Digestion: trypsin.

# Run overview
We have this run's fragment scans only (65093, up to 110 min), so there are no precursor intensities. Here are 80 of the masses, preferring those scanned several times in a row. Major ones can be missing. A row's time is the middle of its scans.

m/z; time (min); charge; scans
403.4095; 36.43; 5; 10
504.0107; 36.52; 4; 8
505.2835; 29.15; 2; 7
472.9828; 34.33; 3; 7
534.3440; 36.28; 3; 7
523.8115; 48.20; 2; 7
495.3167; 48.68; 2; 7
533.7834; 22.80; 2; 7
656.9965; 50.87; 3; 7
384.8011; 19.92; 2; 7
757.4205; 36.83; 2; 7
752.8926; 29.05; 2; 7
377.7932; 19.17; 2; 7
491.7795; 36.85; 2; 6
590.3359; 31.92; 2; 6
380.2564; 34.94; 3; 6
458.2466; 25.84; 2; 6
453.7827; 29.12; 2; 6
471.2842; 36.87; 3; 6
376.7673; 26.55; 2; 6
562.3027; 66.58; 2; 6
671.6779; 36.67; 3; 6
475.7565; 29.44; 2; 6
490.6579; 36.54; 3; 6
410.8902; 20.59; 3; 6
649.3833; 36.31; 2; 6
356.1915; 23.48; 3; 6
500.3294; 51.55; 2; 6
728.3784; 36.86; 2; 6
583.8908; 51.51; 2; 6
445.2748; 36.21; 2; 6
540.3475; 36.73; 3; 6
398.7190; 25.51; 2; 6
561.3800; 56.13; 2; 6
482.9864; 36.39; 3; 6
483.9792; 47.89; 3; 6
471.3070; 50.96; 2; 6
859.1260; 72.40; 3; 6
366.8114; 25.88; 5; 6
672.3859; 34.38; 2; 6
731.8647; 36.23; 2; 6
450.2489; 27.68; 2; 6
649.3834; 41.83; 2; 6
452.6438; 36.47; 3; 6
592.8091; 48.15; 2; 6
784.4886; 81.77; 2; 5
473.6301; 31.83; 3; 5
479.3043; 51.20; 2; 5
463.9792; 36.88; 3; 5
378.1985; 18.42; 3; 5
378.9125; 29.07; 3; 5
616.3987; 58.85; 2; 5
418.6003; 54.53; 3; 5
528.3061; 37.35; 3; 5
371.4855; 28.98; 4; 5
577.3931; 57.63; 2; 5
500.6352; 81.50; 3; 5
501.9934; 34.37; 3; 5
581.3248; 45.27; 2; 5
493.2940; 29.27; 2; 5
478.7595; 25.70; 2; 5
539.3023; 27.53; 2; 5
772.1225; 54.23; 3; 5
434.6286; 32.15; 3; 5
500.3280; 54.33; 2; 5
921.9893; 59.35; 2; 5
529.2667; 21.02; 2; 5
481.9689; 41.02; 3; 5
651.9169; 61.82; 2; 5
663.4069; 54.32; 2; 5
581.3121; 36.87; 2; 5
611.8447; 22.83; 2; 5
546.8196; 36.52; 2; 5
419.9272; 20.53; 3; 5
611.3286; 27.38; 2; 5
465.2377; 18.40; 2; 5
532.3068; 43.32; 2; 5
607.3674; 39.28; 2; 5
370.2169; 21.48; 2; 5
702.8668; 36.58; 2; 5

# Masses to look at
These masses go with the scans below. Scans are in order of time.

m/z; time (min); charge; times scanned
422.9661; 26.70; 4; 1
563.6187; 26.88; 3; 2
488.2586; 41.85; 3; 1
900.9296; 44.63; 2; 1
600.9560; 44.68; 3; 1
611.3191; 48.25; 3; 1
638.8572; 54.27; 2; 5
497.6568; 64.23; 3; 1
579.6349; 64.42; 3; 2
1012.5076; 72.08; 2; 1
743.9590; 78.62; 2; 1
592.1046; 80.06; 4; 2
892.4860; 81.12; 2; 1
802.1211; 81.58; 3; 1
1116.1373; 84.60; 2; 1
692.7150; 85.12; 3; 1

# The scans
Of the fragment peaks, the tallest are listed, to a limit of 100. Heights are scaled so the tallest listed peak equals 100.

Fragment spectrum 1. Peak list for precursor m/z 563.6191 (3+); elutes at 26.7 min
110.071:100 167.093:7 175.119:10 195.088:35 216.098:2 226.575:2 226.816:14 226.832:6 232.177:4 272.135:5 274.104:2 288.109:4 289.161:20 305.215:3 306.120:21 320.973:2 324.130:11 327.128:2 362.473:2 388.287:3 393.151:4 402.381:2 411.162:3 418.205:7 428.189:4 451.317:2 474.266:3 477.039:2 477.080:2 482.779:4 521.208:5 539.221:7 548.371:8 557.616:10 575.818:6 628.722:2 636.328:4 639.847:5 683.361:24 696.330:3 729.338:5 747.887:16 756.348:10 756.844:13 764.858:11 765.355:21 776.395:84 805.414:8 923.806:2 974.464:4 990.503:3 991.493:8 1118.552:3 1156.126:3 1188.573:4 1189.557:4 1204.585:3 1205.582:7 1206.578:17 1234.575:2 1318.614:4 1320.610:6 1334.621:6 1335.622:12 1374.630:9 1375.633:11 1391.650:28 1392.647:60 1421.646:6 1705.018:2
Ion assignments: imm(H) at 110.071, a2 at 167.093, y1 at 175.119, b2 at 195.088, int SQ at 216.098, y2-NH3 at 272.135, int GES at 274.104, y2 at 289.161, intact tag at 305.215, b3-H2O at 306.120, b3 at 324.130, b4-H2O at 393.151, b4 at 411.162, y3 at 418.205, y5-NH3(2+) at 474.266, y5(2+) at 482.779, b5-H2O at 521.208, b5 at 539.221, precursor-H2O(3+) at 557.616, y6(2+) at 575.818, b8(2+) at 636.328, y7(2+) at 639.847, y8(2+) at 683.361, y9(2+) at 747.887, y10(2+) at 776.395
Ranked matches:
- HGESQWNK(+304.21)ENR (99%)

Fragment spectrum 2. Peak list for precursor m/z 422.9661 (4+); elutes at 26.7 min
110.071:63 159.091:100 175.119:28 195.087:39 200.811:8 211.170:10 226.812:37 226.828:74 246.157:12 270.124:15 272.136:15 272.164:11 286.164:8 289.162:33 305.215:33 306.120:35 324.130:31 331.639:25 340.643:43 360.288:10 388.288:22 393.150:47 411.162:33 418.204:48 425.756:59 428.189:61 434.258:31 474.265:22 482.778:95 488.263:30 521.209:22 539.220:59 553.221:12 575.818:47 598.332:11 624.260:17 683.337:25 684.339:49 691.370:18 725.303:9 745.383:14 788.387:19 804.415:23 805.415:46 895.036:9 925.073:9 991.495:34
The same neutral mass as scan 1, in a different charge state and at about the same time. Recurring here: that scan's b3, b4, b5, y1, y2, y3, y5(2+) and y6(2+).
Ion assignments: imm(H) at 110.071, imm(W) at 159.091, y1 at 175.119, b2 at 195.087, y2-NH3 at 272.136, y2 at 289.162, intact tag at 305.215, b3-H2O at 306.120, b3 at 324.130, b4-H2O at 393.150, b4 at 411.162, y3 at 418.204, y4(2+) at 425.756, y5-NH3(2+) at 474.265, y5(2+) at 482.778, b5-H2O at 521.209, b5 at 539.220, y6(2+) at 575.818, b6 at 725.303
Ranked matches:
- HGESQWNK(+304.21)ENR (99%)

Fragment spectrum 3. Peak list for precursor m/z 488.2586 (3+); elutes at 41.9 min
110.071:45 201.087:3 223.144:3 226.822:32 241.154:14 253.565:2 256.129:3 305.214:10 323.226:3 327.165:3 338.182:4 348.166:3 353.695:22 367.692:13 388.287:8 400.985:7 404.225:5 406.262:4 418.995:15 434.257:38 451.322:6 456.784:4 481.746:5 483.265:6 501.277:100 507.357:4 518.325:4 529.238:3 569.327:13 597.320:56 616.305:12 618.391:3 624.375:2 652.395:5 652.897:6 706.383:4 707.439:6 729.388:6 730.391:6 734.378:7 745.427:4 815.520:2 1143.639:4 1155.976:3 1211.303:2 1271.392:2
Ion assignments: imm(H) at 110.071, int PSA at 256.129, intact tag at 305.214, int PSAA at 327.165, b3(2+) at 367.692, y4 at 404.225, a1 at 406.262, b1 at 434.257, b5(2+) at 481.746, y5-H2O at 483.265, y5 at 501.277, int YHID at 529.238, a2 at 569.327, b2 at 597.320, y6 at 616.305, a3 at 706.383, y7 at 729.388, b3 at 734.378
Ranked matches:
- (+304.21)-Q(+0.98)YHIDPSAAR (99%)

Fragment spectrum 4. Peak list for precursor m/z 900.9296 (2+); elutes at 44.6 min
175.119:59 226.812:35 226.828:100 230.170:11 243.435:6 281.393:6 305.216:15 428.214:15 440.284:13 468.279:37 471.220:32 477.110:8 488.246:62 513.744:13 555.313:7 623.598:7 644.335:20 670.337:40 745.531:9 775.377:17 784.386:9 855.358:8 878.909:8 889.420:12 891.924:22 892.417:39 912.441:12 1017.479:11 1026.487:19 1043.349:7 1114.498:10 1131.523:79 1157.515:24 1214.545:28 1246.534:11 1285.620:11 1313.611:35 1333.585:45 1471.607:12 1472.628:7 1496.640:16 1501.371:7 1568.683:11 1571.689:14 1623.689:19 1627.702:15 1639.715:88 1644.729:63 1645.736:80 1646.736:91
Ion assignments: y1 at 175.119, intact tag at 305.216, a1 at 440.284, b1 at 468.279, y4-NH3 at 471.220, y4 at 488.246, b2 at 555.313, y6 at 644.335, b3 at 670.337, y7 at 775.377, b4 at 784.386, y8 at 889.420, precursor-H2O(2+) at 891.924, precursor-NH3(2+) at 892.417, b5 at 912.441, y9 at 1017.479, b6 at 1026.487, y10-NH3 at 1114.498, y10 at 1131.523, b7 at 1157.515, b8 at 1214.545, a9 at 1285.620, b9 at 1313.611, y12 at 1333.585
Ranked matches:
- (+304.21)-YSDNQNMGVPTDR (99%)

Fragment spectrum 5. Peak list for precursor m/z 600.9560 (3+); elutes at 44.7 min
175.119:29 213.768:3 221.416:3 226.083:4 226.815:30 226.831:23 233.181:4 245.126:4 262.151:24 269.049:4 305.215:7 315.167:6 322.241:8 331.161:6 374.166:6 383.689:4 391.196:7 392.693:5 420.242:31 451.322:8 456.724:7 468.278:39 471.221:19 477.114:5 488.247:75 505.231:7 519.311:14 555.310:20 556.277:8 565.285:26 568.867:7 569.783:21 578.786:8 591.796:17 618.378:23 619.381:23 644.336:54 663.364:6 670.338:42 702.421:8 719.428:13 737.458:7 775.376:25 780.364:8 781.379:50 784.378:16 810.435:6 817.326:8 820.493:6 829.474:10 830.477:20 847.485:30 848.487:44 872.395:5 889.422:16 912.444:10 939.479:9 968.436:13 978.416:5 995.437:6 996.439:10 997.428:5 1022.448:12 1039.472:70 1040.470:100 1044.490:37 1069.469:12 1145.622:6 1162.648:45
Same neutral mass as scan 4, in a different charge state and at about the same time. The peaks in common include scan 4's b3, b4, b5, y1, y4, y6, y7 and y8.
Ion assignments: y1 at 175.119, intact tag at 305.215, y3-NH3 at 374.166, y3 at 391.196, b1 at 468.278, y4-NH3 at 471.221, y4 at 488.247, b2 at 555.310, y6 at 644.336, b3 at 670.338, y7 at 775.376, b4 at 784.378, y8-NH3 at 872.395, y8 at 889.422, b5 at 912.444
Ranked matches:
- (+304.21)-YSDNQNMGVPTDR (99%)

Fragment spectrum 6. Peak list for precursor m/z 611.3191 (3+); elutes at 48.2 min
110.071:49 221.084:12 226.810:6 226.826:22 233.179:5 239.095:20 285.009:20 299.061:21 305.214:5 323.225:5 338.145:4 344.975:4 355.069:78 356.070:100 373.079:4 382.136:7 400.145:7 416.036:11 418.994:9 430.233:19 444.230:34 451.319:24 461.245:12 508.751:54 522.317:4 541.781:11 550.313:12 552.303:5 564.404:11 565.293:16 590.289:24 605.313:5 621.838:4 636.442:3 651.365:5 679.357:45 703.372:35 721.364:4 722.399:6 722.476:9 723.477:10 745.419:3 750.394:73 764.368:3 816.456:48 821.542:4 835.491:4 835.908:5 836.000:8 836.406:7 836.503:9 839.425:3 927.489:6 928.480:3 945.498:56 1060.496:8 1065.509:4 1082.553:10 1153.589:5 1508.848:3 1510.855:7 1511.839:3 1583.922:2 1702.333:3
Ion assignments: imm(H) at 110.071, intact tag at 305.214, int EAH at 338.145, b6(2+) at 444.230, y4 at 461.245, b7(2+) at 508.751, a3 at 522.317, y9(2+) at 541.781, b3 at 550.313, b8(2+) at 565.293, y5 at 590.289, precursor-H2O(3+) at 605.313, b9(2+) at 621.838, a4 at 651.365, b4 at 679.357, y6 at 703.372, a5 at 722.399, b5 at 750.394, y7 at 816.456, y8-H2O at 927.489, y8-NH3 at 928.480, y8 at 945.498, y9 at 1082.553, y10 at 1153.589
Ranked matches:
- (+304.21)-SSAEAHELIESAQR (99%)

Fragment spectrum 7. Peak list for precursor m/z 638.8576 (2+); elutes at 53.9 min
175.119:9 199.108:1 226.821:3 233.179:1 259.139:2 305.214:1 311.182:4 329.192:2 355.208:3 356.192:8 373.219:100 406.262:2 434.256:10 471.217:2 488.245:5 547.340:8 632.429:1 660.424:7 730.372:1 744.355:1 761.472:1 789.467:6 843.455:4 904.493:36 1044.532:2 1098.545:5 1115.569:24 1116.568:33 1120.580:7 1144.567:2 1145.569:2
Ion assignments: y1 at 175.119, int PT at 199.108, y2-NH3 at 259.139, intact tag at 305.214, y3-H2O at 355.208, y3-NH3 at 356.192, y3 at 373.219, a1 at 406.262, b1 at 434.256, y4-NH3 at 471.217, y4 at 488.245, b2 at 547.340, a3 at 632.429, b3 at 660.424, y6 at 730.372, a4 at 761.472, b4 at 789.467, y7 at 843.455, b5 at 904.493
Ranked matches:
- (+304.21)-ELLEDPTR (99%)

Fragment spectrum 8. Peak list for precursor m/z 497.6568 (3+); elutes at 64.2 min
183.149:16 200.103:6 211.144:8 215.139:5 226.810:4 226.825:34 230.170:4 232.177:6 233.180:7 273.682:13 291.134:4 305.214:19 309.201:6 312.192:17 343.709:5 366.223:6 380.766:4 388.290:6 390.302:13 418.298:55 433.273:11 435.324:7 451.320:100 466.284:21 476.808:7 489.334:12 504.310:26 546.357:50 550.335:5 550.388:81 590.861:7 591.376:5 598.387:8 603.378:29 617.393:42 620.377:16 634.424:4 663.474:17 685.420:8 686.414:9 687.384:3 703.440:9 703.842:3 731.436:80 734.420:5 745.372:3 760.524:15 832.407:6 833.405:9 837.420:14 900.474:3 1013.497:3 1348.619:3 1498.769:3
Ion assignments: int PL-CO at 183.149, int QA at 200.103, int PL at 211.144, intact tag at 305.214, y4(2+) at 380.766, a1 at 390.302, b1 at 418.298, y1 at 451.320, b2 at 546.357, y2 at 550.388, b3 at 617.393, y3 at 663.474, a4 at 703.440, b4 at 731.436, y4 at 760.524
Ranked matches:
- (+304.21)-IQANPLVK(+304.21) (99%)

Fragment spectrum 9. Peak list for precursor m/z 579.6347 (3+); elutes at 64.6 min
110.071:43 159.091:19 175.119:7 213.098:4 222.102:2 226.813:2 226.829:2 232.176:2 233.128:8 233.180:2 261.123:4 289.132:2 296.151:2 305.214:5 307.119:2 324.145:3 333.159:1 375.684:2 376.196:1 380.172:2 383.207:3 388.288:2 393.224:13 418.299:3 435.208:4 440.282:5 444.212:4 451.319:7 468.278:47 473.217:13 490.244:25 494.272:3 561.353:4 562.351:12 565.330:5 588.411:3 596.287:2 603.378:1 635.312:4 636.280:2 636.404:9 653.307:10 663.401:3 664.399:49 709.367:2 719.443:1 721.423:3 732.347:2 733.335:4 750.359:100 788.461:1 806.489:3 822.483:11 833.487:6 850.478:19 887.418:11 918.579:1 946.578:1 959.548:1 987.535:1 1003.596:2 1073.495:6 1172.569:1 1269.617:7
Ion assignments: imm(H) at 110.071, imm(W) at 159.091, y1 at 175.119, int PY-CO at 233.128, int PY at 261.123, y2-NH3 at 289.132, int WH-CO at 296.151, intact tag at 305.214, int WH at 324.145, y6(2+) at 375.684, int PVW at 383.207, y7-H2O(2+) at 435.208, a1 at 440.282, y7(2+) at 444.212, b1 at 468.278, y4-NH3 at 473.217, y4 at 490.244, b5(2+) at 494.272, b2 at 565.330, y10(2+) at 635.312, y5-NH3 at 636.280, a3 at 636.404, y5 at 653.307, b3 at 664.399, y6-H2O at 732.347, y6-NH3 at 733.335, y6 at 750.359, a4 at 822.483, b4 at 850.478, y7 at 887.418, b5 at 987.535, y8 at 1073.495, y9 at 1172.569, y10 at 1269.617
Ranked matches:
- (+304.21)-YPVWHPYPSMR (99%)

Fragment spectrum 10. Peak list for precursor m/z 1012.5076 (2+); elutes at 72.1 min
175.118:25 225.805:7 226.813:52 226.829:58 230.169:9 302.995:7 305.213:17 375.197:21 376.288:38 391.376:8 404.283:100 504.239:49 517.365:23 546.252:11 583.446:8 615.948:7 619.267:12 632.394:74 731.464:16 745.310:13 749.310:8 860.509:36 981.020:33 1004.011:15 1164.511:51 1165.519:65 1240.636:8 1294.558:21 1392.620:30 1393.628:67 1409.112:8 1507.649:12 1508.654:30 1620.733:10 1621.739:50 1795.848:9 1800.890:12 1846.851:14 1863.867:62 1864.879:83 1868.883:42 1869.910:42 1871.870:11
Ion assignments: y1 at 175.118, intact tag at 305.213, y3 at 375.197, a1 at 376.288, b1 at 404.283, y4 at 504.239, b2 at 517.365, int PTFAE at 546.252, y5 at 619.267, b3 at 632.394, b4 at 731.464, b5 at 860.509, y10 at 1164.511, y10+i at 1165.519, y12 at 1392.620, y13 at 1507.649, y14 at 1620.733
Ranked matches:
- (+304.21)-VIDVEPTFAEDEAER (99%)

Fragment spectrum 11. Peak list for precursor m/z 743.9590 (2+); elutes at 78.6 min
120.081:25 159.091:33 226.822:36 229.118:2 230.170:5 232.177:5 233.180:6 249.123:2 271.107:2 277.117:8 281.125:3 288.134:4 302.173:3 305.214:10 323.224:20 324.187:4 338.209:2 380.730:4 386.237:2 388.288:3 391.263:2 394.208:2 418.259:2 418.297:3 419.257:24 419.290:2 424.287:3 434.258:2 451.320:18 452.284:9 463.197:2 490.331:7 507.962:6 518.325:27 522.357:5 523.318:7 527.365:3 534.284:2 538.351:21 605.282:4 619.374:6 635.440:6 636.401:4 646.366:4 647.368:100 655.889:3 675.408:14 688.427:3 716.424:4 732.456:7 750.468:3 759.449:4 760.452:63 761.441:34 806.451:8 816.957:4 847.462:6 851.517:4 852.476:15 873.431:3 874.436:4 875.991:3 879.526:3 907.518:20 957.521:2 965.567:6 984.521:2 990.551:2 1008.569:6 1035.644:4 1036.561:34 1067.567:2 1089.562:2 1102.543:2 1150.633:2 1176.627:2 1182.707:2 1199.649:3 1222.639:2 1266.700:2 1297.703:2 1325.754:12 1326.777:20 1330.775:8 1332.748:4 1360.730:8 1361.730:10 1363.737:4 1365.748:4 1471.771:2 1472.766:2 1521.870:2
Ion assignments: imm(F) at 120.081, intact tag at 305.214, a1 at 424.287, y1 at 451.320, b1 at 452.284, y7(2+) at 518.325, y2 at 522.357, b2 at 523.318, y3 at 635.440, b3 at 636.401, y4-H2O at 732.456, y4 at 750.468, y5 at 851.517, b5 at 852.476, b6 at 965.567, y7 at 1035.644
Ranked matches:
- (+304.21)-FALTDIAK(+304.21) (99%)

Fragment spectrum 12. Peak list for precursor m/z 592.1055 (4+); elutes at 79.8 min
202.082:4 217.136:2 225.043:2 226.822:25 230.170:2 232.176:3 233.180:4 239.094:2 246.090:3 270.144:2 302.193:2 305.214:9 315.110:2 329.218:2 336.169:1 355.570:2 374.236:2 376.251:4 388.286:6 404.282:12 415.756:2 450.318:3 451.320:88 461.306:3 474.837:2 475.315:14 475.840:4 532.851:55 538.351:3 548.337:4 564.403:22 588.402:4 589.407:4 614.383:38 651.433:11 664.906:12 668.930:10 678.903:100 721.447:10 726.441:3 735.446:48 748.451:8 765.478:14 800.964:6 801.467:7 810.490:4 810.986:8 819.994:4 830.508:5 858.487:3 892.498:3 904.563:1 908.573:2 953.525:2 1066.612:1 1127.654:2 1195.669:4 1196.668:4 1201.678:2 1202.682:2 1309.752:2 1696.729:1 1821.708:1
Ion assignments: int NS at 202.082, int MN at 246.090, intact tag at 305.214, y4-H2O(2+) at 374.236, b1 at 404.282, y1 at 451.320, b4(2+) at 532.851, int K(+304.21)D at 548.337, y2 at 564.403, b5(2+) at 614.383, y3 at 651.433, b6(2+) at 678.903, b7-H2O(2+) at 726.441, b7(2+) at 735.446, y4-NH3 at 748.451, y4 at 765.478, b8(2+) at 800.964, b8(2+)+i at 801.467, b10-H2O(2+) at 892.498
Ranked matches:
- (+304.21)-VLK(+304.21)DYELMNSIK(+304.21) (99%)

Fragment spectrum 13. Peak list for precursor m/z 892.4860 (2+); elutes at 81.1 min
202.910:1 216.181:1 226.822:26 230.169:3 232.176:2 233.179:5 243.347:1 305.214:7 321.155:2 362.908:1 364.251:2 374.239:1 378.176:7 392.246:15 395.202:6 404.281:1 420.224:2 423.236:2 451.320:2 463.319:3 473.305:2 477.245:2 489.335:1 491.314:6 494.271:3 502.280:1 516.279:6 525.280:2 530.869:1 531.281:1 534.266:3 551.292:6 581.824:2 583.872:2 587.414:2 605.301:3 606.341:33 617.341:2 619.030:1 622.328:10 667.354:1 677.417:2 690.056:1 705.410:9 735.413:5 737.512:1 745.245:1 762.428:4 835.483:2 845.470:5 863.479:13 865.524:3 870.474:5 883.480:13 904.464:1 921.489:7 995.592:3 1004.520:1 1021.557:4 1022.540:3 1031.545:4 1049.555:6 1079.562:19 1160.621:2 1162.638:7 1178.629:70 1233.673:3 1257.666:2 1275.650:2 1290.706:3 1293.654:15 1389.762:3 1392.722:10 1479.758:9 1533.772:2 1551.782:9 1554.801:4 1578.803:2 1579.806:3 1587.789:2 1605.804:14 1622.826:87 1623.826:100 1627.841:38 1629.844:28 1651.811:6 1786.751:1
Ion assignments: intact tag at 305.214, y2-NH3 at 321.155, a1 at 364.251, y3-NH3 at 378.176, b1 at 392.246, y3 at 395.202, a2 at 463.319, b2-H2O at 473.305, y4-NH3 at 477.245, b2 at 491.314, y4 at 494.271, y10-H2O(2+) at 531.281, y5-NH3 at 534.266, y5 at 551.292, y6-NH3 at 605.301, b3 at 606.341, y6 at 622.328, a4 at 677.417, b4 at 705.410, y7 at 735.413, b5 at 762.428, a6 at 835.483, b6-H2O at 845.470, b6 at 863.479, precursor-H2O(2+) at 883.480, y8-NH3 at 904.464, y8 at 921.489, y9-H2O at 1004.520, a7 at 1021.557, y9 at 1022.540, b7-H2O at 1031.545, b7 at 1049.555, y10 at 1079.562, y11-H2O at 1160.621, b8 at 1162.638, y11 at 1178.629, b9 at 1233.673, y12-H2O at 1275.650, b10 at 1290.706, y12 at 1293.654, b11 at 1389.762, y13 at 1392.722
Ranked matches:
- (+304.21)-SVDVGTWIAGVGYR (99%)

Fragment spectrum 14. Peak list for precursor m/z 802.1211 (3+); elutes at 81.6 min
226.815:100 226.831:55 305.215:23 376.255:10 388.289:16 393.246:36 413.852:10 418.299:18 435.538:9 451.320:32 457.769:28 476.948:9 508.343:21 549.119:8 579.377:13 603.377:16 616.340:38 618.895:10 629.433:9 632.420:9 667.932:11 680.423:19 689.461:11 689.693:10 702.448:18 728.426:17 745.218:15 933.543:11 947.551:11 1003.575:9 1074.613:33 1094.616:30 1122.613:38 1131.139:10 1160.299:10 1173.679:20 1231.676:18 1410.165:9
Ion assignments: intact tag at 305.215, b1 at 376.255, y1 at 451.320, y2 at 508.343, y3 at 579.377, b3 at 603.377, y9(2+) at 616.340, y4 at 680.423, b4 at 702.448, y7 at 947.551, b7 at 1003.575, b8 at 1074.613, y8 at 1094.616, b9 at 1173.679, y9 at 1231.676
Ranked matches:
- (+304.21)-ALNVTEAAVHFD(-18.01)GITAGK(+304.21) (85%)

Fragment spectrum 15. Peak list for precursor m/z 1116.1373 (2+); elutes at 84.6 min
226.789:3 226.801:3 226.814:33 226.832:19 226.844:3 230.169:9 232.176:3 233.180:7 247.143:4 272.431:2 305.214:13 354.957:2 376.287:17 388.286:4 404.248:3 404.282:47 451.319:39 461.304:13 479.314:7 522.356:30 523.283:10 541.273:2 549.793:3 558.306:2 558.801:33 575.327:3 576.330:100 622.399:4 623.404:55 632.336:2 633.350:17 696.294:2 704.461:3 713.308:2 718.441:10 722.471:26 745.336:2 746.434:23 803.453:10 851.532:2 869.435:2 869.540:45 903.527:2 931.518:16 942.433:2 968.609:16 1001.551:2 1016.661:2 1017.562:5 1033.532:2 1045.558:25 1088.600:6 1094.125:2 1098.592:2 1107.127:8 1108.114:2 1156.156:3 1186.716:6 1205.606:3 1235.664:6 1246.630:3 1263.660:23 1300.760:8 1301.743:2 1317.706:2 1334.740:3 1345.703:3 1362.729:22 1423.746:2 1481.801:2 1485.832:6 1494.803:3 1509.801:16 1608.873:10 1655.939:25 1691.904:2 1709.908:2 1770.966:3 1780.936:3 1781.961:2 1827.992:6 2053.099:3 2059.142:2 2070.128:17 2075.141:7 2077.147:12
Ion assignments: int FV at 247.143, intact tag at 305.214, a1 at 376.287, b1 at 404.282, y1 at 451.319, b2 at 461.304, y2 at 522.356, b3 at 576.330, y3 at 623.404, b4 at 633.350, y4-H2O at 704.461, a5 at 718.441, y4 at 722.471, b5 at 746.434, b6 at 803.453, y5-H2O at 851.532, y5 at 869.540, b7 at 931.518, y6 at 968.609, a8 at 1017.562, b8 at 1045.558, b9-H2O at 1098.592, precursor-H2O(2+) at 1107.127, y8 at 1186.716, a10 at 1235.664, b10-NH3 at 1246.630, b10 at 1263.660, y9 at 1300.760, a11 at 1334.740, b11-NH3 at 1345.703, b11 at 1362.729, a12 at 1481.801, y11 at 1485.832, b12 at 1509.801, b13 at 1608.873, y13 at 1655.939, b14-H2O at 1691.904, b14 at 1709.908, y14 at 1770.966, b15 at 1780.936, y15 at 1827.992
Ranked matches:
- (+304.21)-VGN(+0.98)GIGQNAFVFVTAK(+304.21) (99%)

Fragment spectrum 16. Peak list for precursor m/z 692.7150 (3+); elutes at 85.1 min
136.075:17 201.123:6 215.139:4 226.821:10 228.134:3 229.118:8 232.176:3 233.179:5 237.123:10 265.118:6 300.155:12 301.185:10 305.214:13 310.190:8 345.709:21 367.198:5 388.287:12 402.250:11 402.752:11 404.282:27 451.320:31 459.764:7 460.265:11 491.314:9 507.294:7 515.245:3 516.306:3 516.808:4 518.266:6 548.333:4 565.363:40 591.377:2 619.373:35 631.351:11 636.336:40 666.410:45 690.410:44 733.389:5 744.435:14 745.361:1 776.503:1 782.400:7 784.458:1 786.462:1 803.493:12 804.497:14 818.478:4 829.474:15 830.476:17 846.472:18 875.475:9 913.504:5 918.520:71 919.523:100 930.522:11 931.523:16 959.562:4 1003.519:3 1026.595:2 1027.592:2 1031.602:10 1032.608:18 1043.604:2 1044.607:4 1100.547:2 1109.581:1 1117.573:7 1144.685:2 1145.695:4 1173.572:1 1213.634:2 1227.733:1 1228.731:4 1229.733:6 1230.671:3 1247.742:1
Ion assignments: intact tag at 305.214, b2 at 507.294, y4 at 518.266, y5 at 631.351, b3 at 636.336, b4 at 733.389, y6 at 744.435, a5 at 818.478, b5 at 846.472, y7 at 875.475, b6 at 959.562, y8 at 1003.519, y9-NH3 at 1100.547, y9 at 1117.573, y10-NH3 at 1213.634, y10 at 1230.671
Ranked matches:
- (+304.21)-MAEPILNQMLLQNTR (90%)
Another precursor seems to contribute: (+304.21)-VSQALDILTYTNK(+304.21), charge 3, m/z 692.07; its peaks: y1 at 451.320, b2 at 491.314, y2 at 565.363, b3 at 619.373, y3 at 666.410, b4 at 690.410, b5 at 803.493, y4 at 829.474, b6 at 918.520, y5 at 930.522, b7 at 1031.602, y6 at 1043.604, b8 at 1144.685

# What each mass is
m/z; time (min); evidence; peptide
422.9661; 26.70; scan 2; HGESQWNK(+304.21)ENR
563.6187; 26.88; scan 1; HGESQWNK(+304.21)ENR
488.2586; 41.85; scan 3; (+304.21)-Q(+0.98)YHIDPSAAR
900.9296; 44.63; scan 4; (+304.21)-YSDNQNMGVPTDR
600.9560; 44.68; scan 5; (+304.21)-YSDNQNMGVPTDR
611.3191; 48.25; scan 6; (+304.21)-SSAEAHELIESAQR
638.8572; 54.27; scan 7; (+304.21)-ELLEDPTR
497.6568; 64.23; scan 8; (+304.21)-IQANPLVK(+304.21)
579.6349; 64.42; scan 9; (+304.21)-YPVWHPYPSMR
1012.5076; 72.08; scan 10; (+304.21)-VIDVEPTFAEDEAER
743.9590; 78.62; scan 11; (+304.21)-FALTDIAK(+304.21)
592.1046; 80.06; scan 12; (+304.21)-VLK(+304.21)DYELMNSIK(+304.21)
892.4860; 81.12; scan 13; (+304.21)-SVDVGTWIAGVGYR
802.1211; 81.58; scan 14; (+304.21)-ALNVTEAAVHFD(-18.01)GITAGK(+304.21)
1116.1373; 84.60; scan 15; (+304.21)-VGN(+0.98)GIGQNAFVFVTAK(+304.21)
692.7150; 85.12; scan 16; (+304.21)-MAEPILNQMLLQNTR